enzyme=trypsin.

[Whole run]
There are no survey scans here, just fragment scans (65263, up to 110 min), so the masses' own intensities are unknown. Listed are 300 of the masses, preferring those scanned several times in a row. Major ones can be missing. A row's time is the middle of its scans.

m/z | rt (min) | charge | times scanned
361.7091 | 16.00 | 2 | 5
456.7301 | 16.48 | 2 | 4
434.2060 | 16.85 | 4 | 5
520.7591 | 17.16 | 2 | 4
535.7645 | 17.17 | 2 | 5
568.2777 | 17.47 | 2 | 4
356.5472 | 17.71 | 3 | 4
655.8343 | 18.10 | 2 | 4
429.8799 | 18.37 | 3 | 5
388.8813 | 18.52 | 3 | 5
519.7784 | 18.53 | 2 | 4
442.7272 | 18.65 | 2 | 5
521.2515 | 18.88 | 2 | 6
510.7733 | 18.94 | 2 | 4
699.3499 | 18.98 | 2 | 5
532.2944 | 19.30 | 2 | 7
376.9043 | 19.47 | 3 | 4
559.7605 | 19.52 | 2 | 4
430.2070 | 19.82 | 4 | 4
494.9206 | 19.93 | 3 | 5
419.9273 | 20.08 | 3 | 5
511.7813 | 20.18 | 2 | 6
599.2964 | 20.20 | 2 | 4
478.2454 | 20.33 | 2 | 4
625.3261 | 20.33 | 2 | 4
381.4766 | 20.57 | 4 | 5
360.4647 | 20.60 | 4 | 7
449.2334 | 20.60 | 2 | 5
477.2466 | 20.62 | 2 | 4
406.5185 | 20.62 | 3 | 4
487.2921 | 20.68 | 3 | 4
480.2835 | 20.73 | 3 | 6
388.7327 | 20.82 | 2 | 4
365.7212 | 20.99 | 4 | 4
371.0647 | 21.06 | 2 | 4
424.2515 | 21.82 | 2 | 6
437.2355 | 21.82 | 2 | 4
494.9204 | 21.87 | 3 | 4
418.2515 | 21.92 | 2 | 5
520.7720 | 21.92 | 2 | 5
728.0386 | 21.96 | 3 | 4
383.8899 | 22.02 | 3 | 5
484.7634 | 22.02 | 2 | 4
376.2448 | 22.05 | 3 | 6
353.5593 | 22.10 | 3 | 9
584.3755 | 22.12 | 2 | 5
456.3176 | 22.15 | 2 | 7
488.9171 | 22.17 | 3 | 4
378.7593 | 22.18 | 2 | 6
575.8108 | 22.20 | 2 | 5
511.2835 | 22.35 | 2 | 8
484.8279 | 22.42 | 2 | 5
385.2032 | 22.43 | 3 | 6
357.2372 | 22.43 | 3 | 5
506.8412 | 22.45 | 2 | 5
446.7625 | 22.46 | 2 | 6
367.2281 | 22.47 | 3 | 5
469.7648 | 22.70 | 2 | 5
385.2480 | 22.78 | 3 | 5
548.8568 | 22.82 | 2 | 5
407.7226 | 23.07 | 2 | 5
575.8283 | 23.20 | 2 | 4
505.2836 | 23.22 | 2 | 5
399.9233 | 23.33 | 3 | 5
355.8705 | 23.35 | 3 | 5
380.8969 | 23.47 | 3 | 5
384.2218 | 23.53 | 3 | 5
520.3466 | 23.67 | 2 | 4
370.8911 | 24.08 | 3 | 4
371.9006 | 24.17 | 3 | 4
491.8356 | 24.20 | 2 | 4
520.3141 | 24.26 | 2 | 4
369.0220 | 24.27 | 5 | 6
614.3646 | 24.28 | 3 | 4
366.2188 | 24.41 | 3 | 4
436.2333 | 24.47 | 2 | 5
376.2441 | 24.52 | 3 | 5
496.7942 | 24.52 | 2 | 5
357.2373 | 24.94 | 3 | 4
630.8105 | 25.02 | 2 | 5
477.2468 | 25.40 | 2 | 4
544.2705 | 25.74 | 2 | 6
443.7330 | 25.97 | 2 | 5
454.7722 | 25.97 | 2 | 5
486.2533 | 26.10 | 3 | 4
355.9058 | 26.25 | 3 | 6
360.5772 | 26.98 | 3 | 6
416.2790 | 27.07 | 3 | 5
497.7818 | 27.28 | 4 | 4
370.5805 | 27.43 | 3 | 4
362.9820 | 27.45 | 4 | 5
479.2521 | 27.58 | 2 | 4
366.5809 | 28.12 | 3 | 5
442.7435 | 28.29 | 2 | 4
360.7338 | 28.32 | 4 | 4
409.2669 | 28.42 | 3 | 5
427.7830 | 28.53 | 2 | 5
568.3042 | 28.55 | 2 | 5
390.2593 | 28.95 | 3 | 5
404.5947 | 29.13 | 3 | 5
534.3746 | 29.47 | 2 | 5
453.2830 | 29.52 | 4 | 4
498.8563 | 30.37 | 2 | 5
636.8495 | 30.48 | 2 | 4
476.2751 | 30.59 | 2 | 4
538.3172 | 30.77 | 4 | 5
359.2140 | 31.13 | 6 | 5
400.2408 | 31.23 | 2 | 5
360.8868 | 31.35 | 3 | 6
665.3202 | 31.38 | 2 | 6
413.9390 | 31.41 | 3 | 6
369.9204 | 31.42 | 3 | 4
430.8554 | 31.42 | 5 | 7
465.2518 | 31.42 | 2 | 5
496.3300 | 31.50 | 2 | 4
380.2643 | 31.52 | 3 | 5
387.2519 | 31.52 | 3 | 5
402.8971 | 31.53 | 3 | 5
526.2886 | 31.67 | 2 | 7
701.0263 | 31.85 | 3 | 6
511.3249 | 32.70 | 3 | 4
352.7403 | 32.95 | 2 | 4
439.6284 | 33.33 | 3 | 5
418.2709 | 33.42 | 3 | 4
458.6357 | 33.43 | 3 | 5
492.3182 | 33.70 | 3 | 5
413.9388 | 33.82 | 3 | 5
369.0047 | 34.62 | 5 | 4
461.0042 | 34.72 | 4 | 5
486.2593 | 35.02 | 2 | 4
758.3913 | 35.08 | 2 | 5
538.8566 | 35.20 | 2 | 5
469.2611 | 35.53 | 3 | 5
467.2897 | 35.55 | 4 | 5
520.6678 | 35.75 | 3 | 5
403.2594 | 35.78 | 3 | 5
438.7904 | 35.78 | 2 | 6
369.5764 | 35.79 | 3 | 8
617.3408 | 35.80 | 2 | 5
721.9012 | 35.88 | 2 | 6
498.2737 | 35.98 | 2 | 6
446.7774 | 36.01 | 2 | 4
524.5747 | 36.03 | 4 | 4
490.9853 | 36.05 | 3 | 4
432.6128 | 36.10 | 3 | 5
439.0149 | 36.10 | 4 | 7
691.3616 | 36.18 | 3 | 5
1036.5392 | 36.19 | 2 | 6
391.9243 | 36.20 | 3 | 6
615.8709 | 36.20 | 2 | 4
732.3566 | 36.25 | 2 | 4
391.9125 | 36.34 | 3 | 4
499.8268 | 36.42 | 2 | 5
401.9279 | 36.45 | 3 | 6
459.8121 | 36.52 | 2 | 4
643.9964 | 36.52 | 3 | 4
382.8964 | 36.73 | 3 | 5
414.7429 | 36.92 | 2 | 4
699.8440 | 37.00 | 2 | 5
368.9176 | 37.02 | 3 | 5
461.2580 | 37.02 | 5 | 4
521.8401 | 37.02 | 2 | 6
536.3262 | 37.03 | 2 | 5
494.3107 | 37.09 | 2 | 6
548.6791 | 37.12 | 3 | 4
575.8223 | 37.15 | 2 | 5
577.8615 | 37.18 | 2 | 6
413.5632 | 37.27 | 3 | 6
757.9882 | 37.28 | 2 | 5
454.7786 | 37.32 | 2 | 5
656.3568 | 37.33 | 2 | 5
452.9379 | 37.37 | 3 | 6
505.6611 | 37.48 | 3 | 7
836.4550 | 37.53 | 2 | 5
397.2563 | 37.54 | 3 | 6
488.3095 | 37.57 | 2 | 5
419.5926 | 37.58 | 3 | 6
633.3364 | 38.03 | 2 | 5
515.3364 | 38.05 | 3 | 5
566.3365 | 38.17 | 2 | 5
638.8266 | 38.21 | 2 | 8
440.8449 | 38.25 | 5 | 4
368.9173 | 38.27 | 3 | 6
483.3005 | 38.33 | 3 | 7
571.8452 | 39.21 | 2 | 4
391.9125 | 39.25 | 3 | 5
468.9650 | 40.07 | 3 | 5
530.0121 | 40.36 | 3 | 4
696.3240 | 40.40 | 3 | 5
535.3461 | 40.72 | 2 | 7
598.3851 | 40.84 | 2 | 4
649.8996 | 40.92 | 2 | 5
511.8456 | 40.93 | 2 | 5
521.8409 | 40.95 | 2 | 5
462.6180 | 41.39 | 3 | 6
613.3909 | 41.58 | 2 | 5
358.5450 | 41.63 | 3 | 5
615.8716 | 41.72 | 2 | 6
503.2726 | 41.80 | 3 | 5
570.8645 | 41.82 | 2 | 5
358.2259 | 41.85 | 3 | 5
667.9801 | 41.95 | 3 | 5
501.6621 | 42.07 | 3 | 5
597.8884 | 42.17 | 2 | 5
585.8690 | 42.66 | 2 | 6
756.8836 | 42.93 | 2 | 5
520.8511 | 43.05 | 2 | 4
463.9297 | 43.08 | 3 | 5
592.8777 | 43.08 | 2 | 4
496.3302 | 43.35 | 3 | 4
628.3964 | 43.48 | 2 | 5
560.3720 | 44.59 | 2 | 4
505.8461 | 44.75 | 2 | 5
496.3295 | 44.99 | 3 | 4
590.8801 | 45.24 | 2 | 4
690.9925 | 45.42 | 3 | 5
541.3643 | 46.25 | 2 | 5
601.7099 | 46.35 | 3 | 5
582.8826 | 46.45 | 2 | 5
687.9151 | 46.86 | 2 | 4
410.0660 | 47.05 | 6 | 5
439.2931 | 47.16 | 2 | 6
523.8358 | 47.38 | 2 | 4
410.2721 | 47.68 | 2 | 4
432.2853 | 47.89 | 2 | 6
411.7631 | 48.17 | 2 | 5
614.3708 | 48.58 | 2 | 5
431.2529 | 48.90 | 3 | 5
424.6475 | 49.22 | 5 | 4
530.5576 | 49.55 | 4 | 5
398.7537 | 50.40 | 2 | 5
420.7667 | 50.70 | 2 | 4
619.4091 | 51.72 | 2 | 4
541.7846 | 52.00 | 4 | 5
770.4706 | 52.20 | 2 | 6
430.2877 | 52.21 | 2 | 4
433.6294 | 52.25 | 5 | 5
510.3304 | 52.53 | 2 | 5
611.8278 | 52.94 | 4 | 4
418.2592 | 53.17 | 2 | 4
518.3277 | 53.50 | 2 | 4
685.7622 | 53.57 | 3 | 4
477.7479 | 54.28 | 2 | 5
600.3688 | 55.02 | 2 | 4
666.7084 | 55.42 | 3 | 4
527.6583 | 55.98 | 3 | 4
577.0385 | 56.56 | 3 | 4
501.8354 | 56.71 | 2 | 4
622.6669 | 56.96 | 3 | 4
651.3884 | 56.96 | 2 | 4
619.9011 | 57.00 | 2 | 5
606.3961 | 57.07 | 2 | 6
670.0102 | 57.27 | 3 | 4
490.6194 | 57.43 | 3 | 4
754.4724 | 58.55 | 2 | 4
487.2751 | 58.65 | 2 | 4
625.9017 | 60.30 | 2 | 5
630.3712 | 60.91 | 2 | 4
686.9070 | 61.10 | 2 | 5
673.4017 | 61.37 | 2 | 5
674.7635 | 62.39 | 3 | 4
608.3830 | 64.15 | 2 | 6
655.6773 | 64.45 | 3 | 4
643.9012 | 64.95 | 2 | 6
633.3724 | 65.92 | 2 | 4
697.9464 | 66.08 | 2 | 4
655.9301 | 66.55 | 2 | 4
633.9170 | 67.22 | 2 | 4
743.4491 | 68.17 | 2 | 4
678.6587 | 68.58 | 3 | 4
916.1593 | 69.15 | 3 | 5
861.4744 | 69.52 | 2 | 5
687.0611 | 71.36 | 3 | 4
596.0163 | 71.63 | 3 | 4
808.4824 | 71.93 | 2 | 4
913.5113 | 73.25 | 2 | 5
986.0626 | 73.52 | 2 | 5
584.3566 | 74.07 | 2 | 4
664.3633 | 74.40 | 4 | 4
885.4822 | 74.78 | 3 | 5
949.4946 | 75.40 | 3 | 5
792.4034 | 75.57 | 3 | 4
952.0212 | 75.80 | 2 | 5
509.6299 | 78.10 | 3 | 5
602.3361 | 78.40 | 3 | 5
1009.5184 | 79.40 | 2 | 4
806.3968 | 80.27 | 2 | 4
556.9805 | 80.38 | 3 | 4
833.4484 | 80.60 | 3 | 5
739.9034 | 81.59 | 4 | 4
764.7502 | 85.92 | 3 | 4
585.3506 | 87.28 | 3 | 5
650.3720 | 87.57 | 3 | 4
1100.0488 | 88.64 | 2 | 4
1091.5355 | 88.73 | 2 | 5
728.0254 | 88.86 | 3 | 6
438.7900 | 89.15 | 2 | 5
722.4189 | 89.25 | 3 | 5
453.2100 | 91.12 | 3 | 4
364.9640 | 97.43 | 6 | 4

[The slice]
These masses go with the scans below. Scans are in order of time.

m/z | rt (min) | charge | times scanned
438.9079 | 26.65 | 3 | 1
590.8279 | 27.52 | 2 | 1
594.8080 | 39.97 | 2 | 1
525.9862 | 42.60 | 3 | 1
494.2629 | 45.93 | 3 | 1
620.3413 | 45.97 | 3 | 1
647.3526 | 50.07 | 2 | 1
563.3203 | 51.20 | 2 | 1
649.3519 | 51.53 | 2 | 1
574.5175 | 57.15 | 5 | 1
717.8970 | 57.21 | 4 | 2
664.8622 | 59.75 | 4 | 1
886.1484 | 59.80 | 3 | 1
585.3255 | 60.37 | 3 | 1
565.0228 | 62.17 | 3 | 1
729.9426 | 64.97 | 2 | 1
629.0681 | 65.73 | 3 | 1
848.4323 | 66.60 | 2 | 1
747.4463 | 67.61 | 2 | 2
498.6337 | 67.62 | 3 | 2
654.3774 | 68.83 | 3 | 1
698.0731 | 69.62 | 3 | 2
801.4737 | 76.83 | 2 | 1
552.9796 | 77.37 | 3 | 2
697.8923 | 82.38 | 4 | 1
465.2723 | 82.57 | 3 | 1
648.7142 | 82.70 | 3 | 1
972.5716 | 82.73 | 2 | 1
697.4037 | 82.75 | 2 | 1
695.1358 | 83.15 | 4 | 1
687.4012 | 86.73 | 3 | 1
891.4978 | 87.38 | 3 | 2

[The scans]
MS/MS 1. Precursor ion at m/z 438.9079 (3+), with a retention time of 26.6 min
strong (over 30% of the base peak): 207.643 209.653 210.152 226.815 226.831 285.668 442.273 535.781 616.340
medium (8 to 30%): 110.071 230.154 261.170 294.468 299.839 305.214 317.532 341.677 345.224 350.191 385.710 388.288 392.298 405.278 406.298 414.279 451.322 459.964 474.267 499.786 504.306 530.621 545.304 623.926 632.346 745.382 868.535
Fragment annotation: b1 (442.27); b2^2+ (285.67); y6 (616.34); whole tag (305.21); a1 (414.28); imm H (110.07); y5 (545.30); y3 (345.22); y7 (745.38); y4 (474.27); b4^2+ (385.71); b3^2+ (350.19); b3-NH3^2+ (341.68)
Suggested sequence: [TMTpro]-HQEAAEGLR (99%)

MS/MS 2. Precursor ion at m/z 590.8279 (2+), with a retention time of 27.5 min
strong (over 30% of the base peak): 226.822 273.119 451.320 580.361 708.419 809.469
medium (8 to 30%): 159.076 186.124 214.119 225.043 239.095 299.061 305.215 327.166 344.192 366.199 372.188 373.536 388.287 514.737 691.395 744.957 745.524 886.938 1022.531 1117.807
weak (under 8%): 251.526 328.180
Fragment annotation: y4 (809.47); y2 (580.36); y1 (451.32); b3 (273.12); y3 (708.42); y3-NH3 (691.40); b2 (159.08); int NV-CO (186.12); b4 (372.19); a4 (344.19); int NV (214.12); whole tag (305.22)
Suggested sequence: SANVTQEK[TMTpro] (99%)

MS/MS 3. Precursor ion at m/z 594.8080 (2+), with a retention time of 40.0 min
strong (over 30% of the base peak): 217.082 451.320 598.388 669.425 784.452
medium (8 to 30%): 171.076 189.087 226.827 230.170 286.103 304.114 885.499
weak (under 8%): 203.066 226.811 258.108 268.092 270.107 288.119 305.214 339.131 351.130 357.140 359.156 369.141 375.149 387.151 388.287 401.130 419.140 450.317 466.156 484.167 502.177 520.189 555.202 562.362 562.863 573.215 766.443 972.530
Fragment annotation: y1 (451.32); y2 (598.39); y3 (669.43); b2 (217.08); y4 (784.45); b3-H2O (286.10); b3 (304.11); a2 (189.09); y5 (885.50); int STDA (375.15); b4-H2O (387.15); b5-H2O (502.18); int TDA (288.12); whole tag (305.21); y6 (972.53); b5 (520.19); b6-H2O (573.22); int TDA-H2O (270.11); int DSTD (419.14); int DS (203.07); y4-H2O (766.44)
Suggested sequence: TDSTDAFK[TMTpro] (99%)

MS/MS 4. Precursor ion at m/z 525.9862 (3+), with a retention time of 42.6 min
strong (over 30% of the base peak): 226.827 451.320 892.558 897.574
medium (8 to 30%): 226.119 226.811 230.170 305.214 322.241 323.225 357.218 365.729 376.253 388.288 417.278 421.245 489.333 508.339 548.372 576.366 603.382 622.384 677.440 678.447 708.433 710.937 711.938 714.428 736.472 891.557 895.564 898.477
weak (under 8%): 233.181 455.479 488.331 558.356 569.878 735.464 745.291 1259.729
Fragment annotation: y1 (451.32); y3 (622.38); b3 (576.37); whole tag (305.21); b4^2+ (357.22); b2 (489.33); b5^2+ (421.25); y2 (508.34); a3 (548.37); b3-H2O (558.36); y4 (735.46)
Suggested sequence: [TMTpro]-IASHQLNGK[TMTpro] (98%)

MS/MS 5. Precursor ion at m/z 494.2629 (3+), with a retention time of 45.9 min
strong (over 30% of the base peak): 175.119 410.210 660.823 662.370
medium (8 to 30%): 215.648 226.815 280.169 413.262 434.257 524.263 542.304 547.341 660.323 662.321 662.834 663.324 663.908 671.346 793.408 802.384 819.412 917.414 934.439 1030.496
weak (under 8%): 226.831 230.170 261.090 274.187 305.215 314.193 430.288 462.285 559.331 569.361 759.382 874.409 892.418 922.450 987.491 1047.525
Fragment annotation: y6^2+ (410.21); b3 (662.37); y1 (175.12); b1 (434.26); y5-NH3 (671.35); y7-NH3 (917.41); y4-NH3 (542.30); y4^2+ (280.17); y3^2+ (215.65); y8-NH3 (1030.50); y8^2+ (524.26); y6 (819.41); y6-NH3 (802.38); b2 (547.34); y3-NH3 (413.26); y7 (934.44); b4 (793.41); y4 (559.33); y3 (430.29); y8 (1047.53); b5 (922.45); y2-NH3 (314.19); int ME (261.09); whole tag (305.22)
Suggested sequence: [TMTpro]-EIDMEEVRR (99%)

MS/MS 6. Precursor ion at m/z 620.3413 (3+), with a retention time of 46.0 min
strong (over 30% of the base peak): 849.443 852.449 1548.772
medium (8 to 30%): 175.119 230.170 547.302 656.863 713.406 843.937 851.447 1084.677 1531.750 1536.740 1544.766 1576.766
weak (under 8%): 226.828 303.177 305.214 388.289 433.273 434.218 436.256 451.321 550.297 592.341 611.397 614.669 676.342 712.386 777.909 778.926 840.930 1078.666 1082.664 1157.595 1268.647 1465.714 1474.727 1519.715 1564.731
Fragment annotation: b6^2+ (656.86); y4 (547.30); y1 (175.12); b7^2+ (713.41); b5^2+ (592.34); whole tag (305.21); b1 (436.26); y9^2+ (712.39); precursor-NH3^3+ (614.67); y3 (434.22); b8^2+ (778.93); b2 (550.30); y5 (676.34); y2 (303.18)
Suggested sequence: [TMTpro]-MNSNK[TMTpro]ELMQR (99%)

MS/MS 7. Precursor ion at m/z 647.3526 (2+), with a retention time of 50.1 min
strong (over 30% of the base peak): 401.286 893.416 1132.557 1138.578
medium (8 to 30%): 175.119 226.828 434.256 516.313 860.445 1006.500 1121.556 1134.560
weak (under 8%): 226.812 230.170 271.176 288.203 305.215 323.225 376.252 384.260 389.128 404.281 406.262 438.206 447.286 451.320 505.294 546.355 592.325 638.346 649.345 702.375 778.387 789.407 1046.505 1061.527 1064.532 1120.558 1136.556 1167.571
Fragment annotation: y3 (401.29); b6 (893.42); y1 (175.12); y8 (860.45); b7 (1006.50); b1 (434.26); y4 (516.31); b2 (505.29); precursor-H2O^2+ (638.35); b5 (778.39); b4 (649.35); y2-NH3 (271.18); y2 (288.20); b3 (592.33); y7 (789.41); whole tag (305.22); y3-NH3 (384.26); y6 (702.38); int SGED (389.13); a1 (406.26)
Suggested sequence: [TMTpro]-EASGEDLLR (99%)

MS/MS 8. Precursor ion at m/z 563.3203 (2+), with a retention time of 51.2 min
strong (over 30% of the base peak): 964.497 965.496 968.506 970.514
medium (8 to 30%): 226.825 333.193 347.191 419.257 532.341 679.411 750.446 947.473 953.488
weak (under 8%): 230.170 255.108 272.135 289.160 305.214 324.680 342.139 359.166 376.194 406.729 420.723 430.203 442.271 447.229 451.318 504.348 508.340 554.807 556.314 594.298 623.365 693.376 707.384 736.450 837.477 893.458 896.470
Fragment annotation: b2 (532.34); b1 (419.26); b3 (679.41); b4 (750.45); precursor-NH3^2+ (554.81); y5 (594.30); a2 (504.35); y6 (707.38); b5 (837.48); y2-NH3 (272.14); y4 (447.23); y3 (376.19); y2 (289.16); whole tag (305.21); y3-NH3 (359.17); y4-NH3 (430.20)
Suggested sequence: [TMTpro]-NIFASNR (99%)

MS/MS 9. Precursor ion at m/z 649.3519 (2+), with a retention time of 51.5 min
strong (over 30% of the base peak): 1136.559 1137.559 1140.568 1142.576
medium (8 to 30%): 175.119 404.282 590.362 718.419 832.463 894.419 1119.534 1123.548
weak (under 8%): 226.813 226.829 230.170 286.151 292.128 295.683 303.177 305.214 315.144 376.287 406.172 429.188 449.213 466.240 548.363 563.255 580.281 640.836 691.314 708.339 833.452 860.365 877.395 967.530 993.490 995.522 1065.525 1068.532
Fragment annotation: b1 (404.28); y6 (894.42); b4 (832.46); y1 (175.12); b2 (590.36); b3 (718.42); a1 (376.29); whole tag (305.21); y2-NH3 (286.15); y4-NH3 (563.26); y4 (580.28); y5 (708.34); y6-NH3 (877.40); b5 (995.52); precursor-NH3^2+ (640.84); y3 (466.24); int WQN (429.19); y2 (303.18); y3-NH3 (449.21); y5-NH3 (691.31); int QNY (406.17); a5 (967.53)
Suggested sequence: [TMTpro]-VWQNYQR (99%)

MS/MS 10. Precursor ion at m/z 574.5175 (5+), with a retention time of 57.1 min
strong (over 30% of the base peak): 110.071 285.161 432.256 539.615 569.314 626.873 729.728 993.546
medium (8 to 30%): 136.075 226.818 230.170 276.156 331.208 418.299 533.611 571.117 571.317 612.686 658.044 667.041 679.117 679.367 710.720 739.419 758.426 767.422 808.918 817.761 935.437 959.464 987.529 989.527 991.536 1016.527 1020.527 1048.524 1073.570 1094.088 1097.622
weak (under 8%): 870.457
Fragment annotation: y4 (432.26); b6^2+ (626.87); imm H (110.07); b14^3+ (729.73); y14^3+ (539.62); y5 (569.31); y5^2+ (285.16); y5-H2O^2+ (276.16); precursor-NH3^5+ (571.12); y3 (331.21); precursor-NH3^5+ isotope (571.32); b12-NH3^2+ (991.54); b15^3+ (767.42); b12^3+ (667.04); y7 (739.42); b14^2+ (1094.09); y14^2+ (808.92); b1 (418.30); b11^3+ (612.69); imm Y (136.08); y19^3+ (817.76); b13^3+ (710.72); y17^2+ (959.46); y8 (870.46)
Suggested sequence: [TMTpro]-ITK[TMTpro]GEDLREQGYMGLHTVGR (99%)

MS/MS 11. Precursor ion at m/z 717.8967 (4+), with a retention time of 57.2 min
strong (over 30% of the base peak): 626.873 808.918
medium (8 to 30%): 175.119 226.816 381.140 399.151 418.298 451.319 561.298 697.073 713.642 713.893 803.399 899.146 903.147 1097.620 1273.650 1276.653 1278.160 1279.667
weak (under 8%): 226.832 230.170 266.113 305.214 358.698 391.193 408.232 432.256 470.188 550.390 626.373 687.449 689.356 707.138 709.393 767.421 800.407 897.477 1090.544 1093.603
The same neutral mass as scan 10, in a different charge state and at about the same time. Shared peaks include scan 10's b1, b6^2+, b15^3+, y4 and y14^2+.
Fragment annotation: y14^2+ (808.92); b6^2+ (626.87); precursor-NH3^4+ (713.64); b1 (418.30); y1 (175.12); precursor-NH3^4+ isotope (713.89); y14-NH3^2+ (800.41); b15^3+ (767.42); whole tag (305.21); y10 (1090.54); y4 (432.26)
Suggested sequence: [TMTpro]-ITK[TMTpro]GEDLREQGYMGLHTVGR (90%)

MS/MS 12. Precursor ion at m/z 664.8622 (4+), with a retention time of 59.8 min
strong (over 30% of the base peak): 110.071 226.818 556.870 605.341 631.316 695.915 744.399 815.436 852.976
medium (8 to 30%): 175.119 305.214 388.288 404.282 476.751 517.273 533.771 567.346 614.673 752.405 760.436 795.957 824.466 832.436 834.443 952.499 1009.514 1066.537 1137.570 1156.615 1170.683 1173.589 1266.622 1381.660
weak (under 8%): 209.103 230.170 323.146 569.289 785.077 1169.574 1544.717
Fragment annotation: b10^2+ (852.98); y7 (815.44); y6 (744.40); y5 (631.32); imm H (110.07); b4^2+ (556.87); b6^2+ (695.92); b7^2+ (760.44); y1 (175.12); y10 (1066.54); b9^2+ (824.47); b11^3+ (614.67); b2 (567.35); b1 (404.28); y8^2+ (476.75); b8^2+ (795.96); whole tag (305.21); y11 (1137.57); y4 (517.27); y8 (952.50); y10^2+ (533.77); y9 (1009.51); y12 (1266.62); y14 (1544.72); int HA (209.10); y11^2+ (569.29); int AGGH (323.15)
Suggested sequence: [TMTpro]-VYLK[TMTpro]YDEAGGHAINNIDR (99%)

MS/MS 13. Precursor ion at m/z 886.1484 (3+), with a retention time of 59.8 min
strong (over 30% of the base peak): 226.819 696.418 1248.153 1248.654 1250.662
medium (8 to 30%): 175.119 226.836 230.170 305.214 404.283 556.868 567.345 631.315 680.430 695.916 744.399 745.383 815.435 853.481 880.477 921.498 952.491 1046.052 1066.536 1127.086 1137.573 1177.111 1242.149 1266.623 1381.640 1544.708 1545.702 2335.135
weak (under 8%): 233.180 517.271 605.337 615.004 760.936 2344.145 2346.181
Same neutral mass as scan 12, in a different charge state and at about the same time. Recurring here: scan 12's y5, y6, y7, y8, y10, y11, y12 and y14.
Fragment annotation: b6^2+ isotope (696.42); y12 (1266.62); y1 (175.12); b1 (404.28); b6^2+ (695.92); y17^2+ (1127.09); b3 (680.43); precursor-NH3^3+ (880.48); b2 (567.35); y11 (1137.57); y14 isotope (1545.70); y7 (815.44); whole tag (305.21); b11^2+ (921.50); y13 (1381.64); y10 (1066.54); y5 (631.32); b4^2+ (556.87); y14 (1544.71); y6 (744.40); y8 (952.49); y4 (517.27)
Suggested sequence: [TMTpro]-VYLK[TMTpro]YDEAGGHAINNIDR (99%)

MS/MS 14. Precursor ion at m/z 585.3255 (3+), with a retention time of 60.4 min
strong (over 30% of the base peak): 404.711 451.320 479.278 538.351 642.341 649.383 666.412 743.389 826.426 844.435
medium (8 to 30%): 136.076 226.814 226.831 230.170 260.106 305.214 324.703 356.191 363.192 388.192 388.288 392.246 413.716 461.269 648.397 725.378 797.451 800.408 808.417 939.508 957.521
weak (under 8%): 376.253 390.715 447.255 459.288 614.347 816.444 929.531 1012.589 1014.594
Fragment annotation: y2 (538.35); b5-H2O (826.43); b5 (844.44); y1 (451.32); b2 (479.28); y3 (666.41); b3 (642.34); b4 (743.39); y3-NH3 (649.38); b4-H2O (725.38); y4 (797.45); y3-H2O^2+ (324.70); imm Y (136.08); b6 (957.52); whole tag (305.21); int MQ (260.11); b6-H2O (939.51); y3-H2O (648.40); b2-H2O (461.27); b1 (392.25); a3 (614.35); a5 (816.44); y5-NH3^2+ (447.26); a6 (929.53); y4-NH3^2+ (390.72)
Suggested sequence: [TMTpro]-SSYTTLMQSK[TMTpro] (99%)

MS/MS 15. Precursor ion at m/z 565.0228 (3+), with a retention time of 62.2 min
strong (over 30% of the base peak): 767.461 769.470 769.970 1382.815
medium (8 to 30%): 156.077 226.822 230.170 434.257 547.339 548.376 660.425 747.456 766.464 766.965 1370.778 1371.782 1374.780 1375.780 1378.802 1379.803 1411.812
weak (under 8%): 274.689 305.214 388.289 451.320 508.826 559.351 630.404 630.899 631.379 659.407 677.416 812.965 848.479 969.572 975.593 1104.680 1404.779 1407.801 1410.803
Fragment annotation: y2 (548.38); b1 (434.26); b2 (547.34); b4 (747.46); b3 (660.43); y1 (451.32); precursor-NH3^3+ (559.35); b6^2+ (508.83); y8^2+ (630.40); y3-H2O (659.41); whole tag (305.21); y2^2+ (274.69); y3 (677.42)
Suggested sequence: [TMTpro]-EILSLREPK[TMTpro] (99%)

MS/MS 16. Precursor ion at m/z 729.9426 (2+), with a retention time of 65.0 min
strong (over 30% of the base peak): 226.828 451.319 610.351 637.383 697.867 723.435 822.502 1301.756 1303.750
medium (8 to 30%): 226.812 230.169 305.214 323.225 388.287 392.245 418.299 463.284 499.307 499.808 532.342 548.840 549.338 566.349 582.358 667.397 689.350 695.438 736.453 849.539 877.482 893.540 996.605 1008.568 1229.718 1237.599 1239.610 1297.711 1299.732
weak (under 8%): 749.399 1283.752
Fragment annotation: y1 (451.32); b3 (610.35); b4 (723.44); b5 (822.50); y3 (637.38); y4 (736.45); b7 (1008.57); b2 (463.28); b1 (392.25); whole tag (305.21); b6 (893.54); a3 (582.36); y5 (849.54); y2 (566.35); a4 (695.44); y6 (996.61)
Suggested sequence: [TMTpro]-SAFIVADK[TMTpro] (99%)

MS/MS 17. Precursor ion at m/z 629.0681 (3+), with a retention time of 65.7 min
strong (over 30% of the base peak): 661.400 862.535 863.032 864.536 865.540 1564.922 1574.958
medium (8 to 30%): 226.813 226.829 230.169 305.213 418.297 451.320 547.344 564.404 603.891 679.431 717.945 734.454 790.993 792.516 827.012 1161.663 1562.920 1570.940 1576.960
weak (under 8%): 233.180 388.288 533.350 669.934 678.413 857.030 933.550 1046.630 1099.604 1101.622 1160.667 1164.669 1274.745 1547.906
Fragment annotation: b6^2+ (661.40); y2 (564.40); y1 (451.32); b2 (547.34); b1 (418.30); y3 (679.43); whole tag (305.21); y7^2+ (734.45); y4 (792.52); b5^2+ (603.89); b7^2+ (717.95); y6^2+ (669.93)
Suggested sequence: [TMTpro]-LENK[TMTpro]IDLK[TMTpro] (99%)

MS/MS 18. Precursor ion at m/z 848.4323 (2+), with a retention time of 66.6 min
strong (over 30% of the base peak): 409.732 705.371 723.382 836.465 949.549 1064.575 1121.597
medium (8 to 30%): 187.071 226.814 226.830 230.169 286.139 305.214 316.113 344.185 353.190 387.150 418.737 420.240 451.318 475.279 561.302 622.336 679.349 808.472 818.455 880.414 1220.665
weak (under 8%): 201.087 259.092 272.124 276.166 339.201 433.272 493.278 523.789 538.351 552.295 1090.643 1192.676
Fragment annotation: b5 (836.47); b4 (723.38); b8 (1121.60); b7 (1064.58); b6 (949.55); b4-H2O (705.37); int GE (187.07); b5-H2O (818.46); int GEE (316.11); b1 (420.24); b9 (1220.67); a5 (808.47); b3 (622.34); int IDG (286.14); whole tag (305.21); int GEEA (387.15); y3-H2O (272.12); a9 (1192.68); int EA (201.09); int EE (259.09)
Suggested sequence: [TMTpro]-DTTTIIDGVGEEAA (99%)

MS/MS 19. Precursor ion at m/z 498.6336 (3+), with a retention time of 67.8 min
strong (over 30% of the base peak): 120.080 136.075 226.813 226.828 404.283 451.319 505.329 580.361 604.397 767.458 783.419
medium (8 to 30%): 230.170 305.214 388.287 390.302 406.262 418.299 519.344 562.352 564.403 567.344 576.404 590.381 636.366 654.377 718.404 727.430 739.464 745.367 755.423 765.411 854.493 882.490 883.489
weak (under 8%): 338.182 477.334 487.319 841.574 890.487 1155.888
Fragment annotation: y1 (451.32); b3 (604.40); b2 (505.33); imm Y (136.08); imm F (120.08); y2 (580.36); b4 (767.46); b1 (406.26); y3 (727.43); whole tag (305.21); a3 (576.40); y2-H2O (562.35); a4 (739.46); a2 (477.33); b2-H2O (487.32); y4 (890.49)
Suggested sequence: [TMTpro]-TVVYFEK[TMTpro] (99%)

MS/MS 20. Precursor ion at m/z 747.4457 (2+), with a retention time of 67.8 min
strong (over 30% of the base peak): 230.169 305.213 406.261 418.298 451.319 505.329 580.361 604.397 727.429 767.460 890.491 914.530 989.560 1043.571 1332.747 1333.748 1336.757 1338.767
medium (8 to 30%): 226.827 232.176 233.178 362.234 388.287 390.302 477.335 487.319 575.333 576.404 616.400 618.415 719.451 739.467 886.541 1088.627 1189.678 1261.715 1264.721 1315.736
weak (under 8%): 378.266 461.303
The same neutral mass as scan 19, at another charge and at about the same time. Shared peaks include that scan's b1, b2, b3, b4, y1, y2, y3 and y4.
Fragment annotation: b3 (604.40); b2 (505.33); y1 (451.32); y4 (890.49); b1 (406.26); b4 (767.46); y3 (727.43); whole tag (305.21); y2 (580.36); b5 (914.53); b6 (1043.57); y5 (989.56); y6 (1088.63); a3 (576.40); a2 (477.34); b2-H2O (487.32); a4 (739.47); a1 (378.27)
Suggested sequence: [TMTpro]-TVVYFEK[TMTpro] (99%)

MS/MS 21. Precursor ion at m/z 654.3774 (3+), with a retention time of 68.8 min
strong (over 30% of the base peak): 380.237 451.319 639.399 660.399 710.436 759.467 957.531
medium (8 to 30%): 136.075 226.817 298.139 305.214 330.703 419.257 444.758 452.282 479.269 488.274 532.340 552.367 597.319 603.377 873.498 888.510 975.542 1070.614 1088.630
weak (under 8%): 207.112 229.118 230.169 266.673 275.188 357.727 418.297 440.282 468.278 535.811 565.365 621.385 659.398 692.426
Fragment annotation: b3 (660.40); y3 (639.40); b6-H2O (957.53); y1 (451.32); y4 (710.44); b4 (759.47); y2 (552.37); b6 (975.54); imm Y (136.08); b2 (532.34); y5 (873.50); b1 (419.26); b5 (888.51); b7 (1088.63); whole tag (305.21); b7-H2O (1070.61); y3-H2O (621.39); int VE (229.12); y4-H2O (692.43)
Suggested sequence: [TMTpro]-NLQVESLYASTK[TMTpro] (99%)

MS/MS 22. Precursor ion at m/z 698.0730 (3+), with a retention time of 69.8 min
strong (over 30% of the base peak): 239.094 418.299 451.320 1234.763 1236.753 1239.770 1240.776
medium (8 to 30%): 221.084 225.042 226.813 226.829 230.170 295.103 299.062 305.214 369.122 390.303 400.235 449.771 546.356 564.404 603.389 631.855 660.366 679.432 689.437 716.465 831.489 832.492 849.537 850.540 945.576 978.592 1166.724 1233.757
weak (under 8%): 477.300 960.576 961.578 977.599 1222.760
Fragment annotation: y1 (451.32); a3 (546.36); whole tag (305.21); b2 (477.30)
Suggested sequence: [TMTpro]-TAPPQVATAVAAQMK[TMTpro] (60%); alternatively [TMTpro]-AAVVARM[Oxidation]QGHADLK[TMTpro] via the M+1 peak (10%)
The fragments do not clearly separate these candidates.
Probable co-eluting peptide: [TMTpro]-LQGIDLK[TMTpro] (2+), giving y2 (564.40); y3 (679.43); b4 (716.47); b5 (831.49); y5 (849.54); y6 (977.60)

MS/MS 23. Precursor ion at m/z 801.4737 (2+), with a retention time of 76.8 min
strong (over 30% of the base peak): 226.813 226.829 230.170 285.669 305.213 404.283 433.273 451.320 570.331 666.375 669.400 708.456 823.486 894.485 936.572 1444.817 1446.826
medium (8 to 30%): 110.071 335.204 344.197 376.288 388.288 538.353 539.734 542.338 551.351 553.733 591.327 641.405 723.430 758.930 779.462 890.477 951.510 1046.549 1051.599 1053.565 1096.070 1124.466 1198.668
Fragment annotation: y4 (708.46); b3 (666.38); y1 (451.32); b5 (894.49); y5 (823.49); b1 (404.28); y6 (936.57); whole tag (305.21); b4 (779.46); y2 (538.35); a1 (376.29); y7 (1051.60); y8 (1198.67); b2 (551.35); y8-NH3^2+ (591.33); b6 (951.51)
Suggested sequence: [TMTpro]-VFDLN[Deamidated]GISK[TMTpro] (99%)

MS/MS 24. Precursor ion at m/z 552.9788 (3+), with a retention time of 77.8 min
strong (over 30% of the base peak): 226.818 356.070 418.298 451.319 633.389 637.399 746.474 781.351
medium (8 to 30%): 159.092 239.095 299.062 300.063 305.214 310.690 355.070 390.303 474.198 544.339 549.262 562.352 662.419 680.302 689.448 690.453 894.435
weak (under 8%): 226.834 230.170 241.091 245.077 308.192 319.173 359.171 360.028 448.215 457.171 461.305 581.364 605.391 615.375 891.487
Fragment annotation: b1 (418.30); y1 (451.32); y2 (637.40); a1 (390.30); imm W (159.09); whole tag (305.21); b3 (662.42); int PFND (474.20); y2-NH3^2+ (310.69); b5 (891.49); int PFN (359.17)
Suggested sequence: [TMTpro]-IPFNDEWK[TMTpro] (98%)

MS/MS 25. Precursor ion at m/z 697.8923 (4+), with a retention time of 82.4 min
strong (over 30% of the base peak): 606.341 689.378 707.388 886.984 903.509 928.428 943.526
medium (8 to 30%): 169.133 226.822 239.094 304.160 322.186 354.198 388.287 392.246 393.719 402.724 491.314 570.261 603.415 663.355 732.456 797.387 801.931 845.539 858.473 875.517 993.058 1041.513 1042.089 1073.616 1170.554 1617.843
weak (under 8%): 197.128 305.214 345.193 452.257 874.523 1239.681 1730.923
Fragment annotation: b4 (707.39); y12^2+ (886.98); b3 (606.34); y13^2+ (943.53); b6 (903.51); b4-H2O (689.38); y7 (928.43); y10^2+ (801.93); y6 (797.39); y9 (1170.55); int GLK[TMTpro] (603.42); b2 (491.31); int GLK[TMTpro]E (732.46); y4 (570.26); y11^2+ (858.47); int PV-CO (169.13); y8 (1041.51); y14^2+ (993.06); y2 (304.16); a6 (875.52); b1 (392.25); b8 (1073.62); int PV (197.13); whole tag (305.21); b11^2+ (874.52)
Suggested sequence: [TMTpro]-SVDTPVIGLK[TMTpro]ELMVQHEER (99%)

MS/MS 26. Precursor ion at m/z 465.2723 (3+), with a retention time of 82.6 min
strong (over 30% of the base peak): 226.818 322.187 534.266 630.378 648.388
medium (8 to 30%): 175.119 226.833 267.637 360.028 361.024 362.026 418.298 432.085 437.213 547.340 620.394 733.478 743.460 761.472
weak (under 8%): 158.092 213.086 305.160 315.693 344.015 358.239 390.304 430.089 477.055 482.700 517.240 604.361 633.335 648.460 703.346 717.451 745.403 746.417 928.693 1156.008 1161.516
Fragment annotation: y2 (322.19); b3 (648.39); y4 (534.27); b3-H2O (630.38); b2 (547.34); b4 (761.47); b1 (418.30); y3 (437.21); b4-H2O (743.46); y4^2+ (267.64); y1 (175.12); a3 (620.39); a4 (733.48); y5 (633.34); a1 (390.30); y2-NH3 (305.16); y4-NH3 (517.24); int PD (213.09); y6 (746.42); y1-NH3 (158.09)
Suggested sequence: [TMTpro]-IETLVPDFR (99%)

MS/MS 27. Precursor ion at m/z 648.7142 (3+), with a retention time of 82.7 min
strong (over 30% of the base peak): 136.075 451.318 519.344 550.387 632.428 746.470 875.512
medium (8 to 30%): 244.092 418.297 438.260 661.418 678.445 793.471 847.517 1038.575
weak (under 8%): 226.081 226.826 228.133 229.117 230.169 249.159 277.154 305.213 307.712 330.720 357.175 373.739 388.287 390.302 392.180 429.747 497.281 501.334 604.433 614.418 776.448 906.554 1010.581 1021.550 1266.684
Fragment annotation: y1 (451.32); b5 (875.51); imm Y (136.08); y2 (550.39); b4 (746.47); b3 (632.43); b2 (519.34); y4 (793.47); b6 (1038.58); b1 (418.30); int NE (244.09); y3-NH3 (661.42); y3 (678.45); a5 (847.52); b2-H2O (501.33); y5 (906.55); b3-H2O (614.42); whole tag (305.21); a6 (1010.58); int NE-H2O (226.08); int LNE (357.18); int YL-CO (249.16); b8 (1266.68); int LD (229.12); int YLD (392.18); b6-NH3 (1021.55); y4-NH3 (776.45); a1 (390.30); int LN (228.13); a3 (604.43); int YL (277.15)
Suggested sequence: [TMTpro]-LTLNEYLDQVK[TMTpro] (99%)

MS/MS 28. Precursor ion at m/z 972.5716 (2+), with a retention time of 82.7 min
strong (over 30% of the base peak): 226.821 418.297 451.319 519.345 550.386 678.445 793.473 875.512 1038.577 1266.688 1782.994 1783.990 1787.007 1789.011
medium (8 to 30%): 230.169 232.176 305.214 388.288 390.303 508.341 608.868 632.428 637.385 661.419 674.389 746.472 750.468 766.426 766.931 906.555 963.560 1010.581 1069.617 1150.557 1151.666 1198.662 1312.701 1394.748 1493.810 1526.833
Same neutral mass as scan 27, in a different charge state and at about the same time. The peaks in common include that scan's b5, b6, b8, y1, y2, y3, y4 and y5.
Fragment annotation: y1 (451.32); b1 (418.30); y3 (678.45); b8 (1266.69); b5 (875.51); b2 (519.35); b6 (1038.58); y4 (793.47); y2 (550.39); b9 (1394.75); b4 (746.47); whole tag (305.21); y10 (1526.83); y5 (906.56); b3 (632.43); b10 (1493.81); b7 (1151.67); y8 (1312.70); y6 (1069.62); precursor-H2O^2+ (963.56); a1 (390.30); y3-NH3 (661.42); y7 (1198.66); a6 (1010.58)
Suggested sequence: [TMTpro]-LTLNEYLDQVK[TMTpro] (99%)

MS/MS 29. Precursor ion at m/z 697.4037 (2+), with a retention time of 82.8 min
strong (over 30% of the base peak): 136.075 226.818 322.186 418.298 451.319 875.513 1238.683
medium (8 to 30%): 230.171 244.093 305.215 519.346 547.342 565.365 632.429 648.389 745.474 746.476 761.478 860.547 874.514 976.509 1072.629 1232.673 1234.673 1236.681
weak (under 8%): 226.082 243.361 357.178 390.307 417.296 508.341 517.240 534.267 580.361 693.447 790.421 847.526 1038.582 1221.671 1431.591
Same neutral mass as scan 26, at another charge and at about the same time. Recurring here: scan 26's b1, b2, b3, b4, y2 and y4.
Fragment annotation: y2 (322.19); b1 (418.30); b4 (761.48); whole tag (305.22); a2 (519.35); b5 (860.55); b7 (1072.63); y8 (976.51); b2 (547.34); b3 (648.39); y4 (534.27); a1 (390.31); y4-NH3 (517.24)
Suggested sequence: [TMTpro]-IETLVPDFR (99%)

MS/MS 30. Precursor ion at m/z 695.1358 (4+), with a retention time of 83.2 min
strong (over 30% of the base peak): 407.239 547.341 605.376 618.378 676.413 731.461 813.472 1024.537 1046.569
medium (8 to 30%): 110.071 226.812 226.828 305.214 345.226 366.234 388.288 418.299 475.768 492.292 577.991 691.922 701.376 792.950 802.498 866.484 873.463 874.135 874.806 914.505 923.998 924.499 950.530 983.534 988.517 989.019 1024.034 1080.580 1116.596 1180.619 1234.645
Fragment annotation: b3 (618.38); y6 (676.41); y7 (813.47); b4 (731.46); y5 (605.38); y15^2+ isotope (1024.54); b2 (547.34); y7^2+ (407.24); b7 (1046.57); b1 (418.30); y12^2+ (866.48); y14^2+ isotope (989.02); y4 (492.29); b5 (802.50); y13^2+ isotope (924.50); y12^3+ (577.99); imm H (110.07); y15^2+ (1024.03); y11^2+ (792.95); y14^2+ (988.52); y9^2+ (691.92); b11^2+ (914.51); y13^2+ (924.00); y8 (950.53); y18^2+ (1180.62); whole tag (305.21); y8^2+ (475.77); y16^2+ (1080.58); b13^3+ (701.38); y3 (345.23)
Suggested sequence: [TMTpro]-IEALAEDFSDK[TMTpro]HHALFLGR (99%)

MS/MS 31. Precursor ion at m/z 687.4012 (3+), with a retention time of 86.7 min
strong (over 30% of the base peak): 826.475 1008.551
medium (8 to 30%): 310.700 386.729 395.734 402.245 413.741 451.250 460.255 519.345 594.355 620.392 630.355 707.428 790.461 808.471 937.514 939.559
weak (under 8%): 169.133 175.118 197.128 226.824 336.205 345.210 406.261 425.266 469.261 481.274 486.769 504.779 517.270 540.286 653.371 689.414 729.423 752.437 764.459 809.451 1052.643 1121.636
Fragment annotation: y7 (826.48); b7 (1008.55); b5-H2O (790.46); b2 (519.35); b6 (937.51); y5 (630.36); b4 (707.43); y3 (402.25); y8 (939.56); b3 (620.39); b5 (808.47); y7^2+ (413.74); b8 (1121.64); b4-H2O (689.41); y6 (729.42); int PV-CO (169.13); y9 (1052.64); y7-NH3 (809.45); y1 (175.12); b1 (406.26); y4 (517.27); int PV (197.13)
Suggested sequence: [TMTpro]-TITSTEALLPVLDQVR (99%)

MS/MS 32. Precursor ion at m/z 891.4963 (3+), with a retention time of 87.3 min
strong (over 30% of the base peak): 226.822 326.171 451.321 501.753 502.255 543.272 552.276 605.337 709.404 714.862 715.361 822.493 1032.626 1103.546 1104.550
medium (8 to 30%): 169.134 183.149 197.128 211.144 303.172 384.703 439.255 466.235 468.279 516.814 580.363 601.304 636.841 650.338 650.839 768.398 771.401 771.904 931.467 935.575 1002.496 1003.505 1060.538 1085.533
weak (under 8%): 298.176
Fragment annotation: y6 (1032.63); b6-H2O^2+ (543.27); b9^2+ (714.86); y3 (709.40); b6 isotope (1104.55); b6 (1103.55); int PVE (326.17); y1 (451.32); b5^2+ isotope (502.26); b6^2+ (552.28); b5^2+ (501.75); b2 (605.34); y4 (822.49); y2 (580.36); b3^2+ (384.70); b8^2+ isotope (650.84); int PVEL (439.26); b5 isotope (1003.51); b5 (1002.50); b3 (768.40); b4^2+ (466.24); b6-H2O (1085.53); int PV (197.13); b4 (931.47); y6^2+ (516.81); b8^2+ (650.34); int PL (211.14); int PV-CO (169.13); int PL-CO (183.15); y5 (935.58); b1 (468.28); b10^2+ (771.40); b2^2+ (303.17); int TPV (298.18)
Suggested sequence: [TMTpro]-YHYYATPVELVPLLEEK[TMTpro] (99%)

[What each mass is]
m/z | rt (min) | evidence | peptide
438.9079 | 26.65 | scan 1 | [TMTpro]-HQEAAEGLR
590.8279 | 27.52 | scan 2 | SANVTQEK[TMTpro]
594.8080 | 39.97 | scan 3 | TDSTDAFK[TMTpro]
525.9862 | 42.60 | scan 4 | [TMTpro]-IASHQLNGK[TMTpro]
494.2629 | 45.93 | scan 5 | [TMTpro]-EIDMEEVRR
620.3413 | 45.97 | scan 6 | [TMTpro]-MNSNK[TMTpro]ELMQR
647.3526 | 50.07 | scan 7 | [TMTpro]-EASGEDLLR
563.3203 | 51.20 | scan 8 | [TMTpro]-NIFASNR
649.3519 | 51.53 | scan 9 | [TMTpro]-VWQNYQR
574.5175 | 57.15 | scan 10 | [TMTpro]-ITK[TMTpro]GEDLREQGYMGLHTVGR
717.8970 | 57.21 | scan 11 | [TMTpro]-ITK[TMTpro]GEDLREQGYMGLHTVGR
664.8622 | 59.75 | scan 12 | [TMTpro]-VYLK[TMTpro]YDEAGGHAINNIDR
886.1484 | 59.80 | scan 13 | [TMTpro]-VYLK[TMTpro]YDEAGGHAINNIDR
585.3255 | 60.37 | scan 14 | [TMTpro]-SSYTTLMQSK[TMTpro]
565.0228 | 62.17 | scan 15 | [TMTpro]-EILSLREPK[TMTpro]
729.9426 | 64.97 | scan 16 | [TMTpro]-SAFIVADK[TMTpro]
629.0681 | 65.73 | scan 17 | [TMTpro]-LENK[TMTpro]IDLK[TMTpro]
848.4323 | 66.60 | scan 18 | [TMTpro]-DTTTIIDGVGEEAA
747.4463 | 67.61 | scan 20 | [TMTpro]-TVVYFEK[TMTpro]
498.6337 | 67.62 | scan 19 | [TMTpro]-TVVYFEK[TMTpro]
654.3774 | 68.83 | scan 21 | [TMTpro]-NLQVESLYASTK[TMTpro]
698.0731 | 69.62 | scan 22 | [TMTpro]-TAPPQVATAVAAQMK[TMTpro] (uncertain)
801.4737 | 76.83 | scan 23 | [TMTpro]-VFDLN[Deamidated]GISK[TMTpro]
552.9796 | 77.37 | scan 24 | [TMTpro]-IPFNDEWK[TMTpro]
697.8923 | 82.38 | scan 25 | [TMTpro]-SVDTPVIGLK[TMTpro]ELMVQHEER
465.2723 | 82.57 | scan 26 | [TMTpro]-IETLVPDFR
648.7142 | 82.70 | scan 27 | [TMTpro]-LTLNEYLDQVK[TMTpro]
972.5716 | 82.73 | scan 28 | [TMTpro]-LTLNEYLDQVK[TMTpro]
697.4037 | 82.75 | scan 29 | [TMTpro]-IETLVPDFR
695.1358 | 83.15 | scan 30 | [TMTpro]-IEALAEDFSDK[TMTpro]HHALFLGR
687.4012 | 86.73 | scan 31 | [TMTpro]-TITSTEALLPVLDQVR
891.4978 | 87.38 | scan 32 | [TMTpro]-YHYYATPVELVPLLEEK[TMTpro]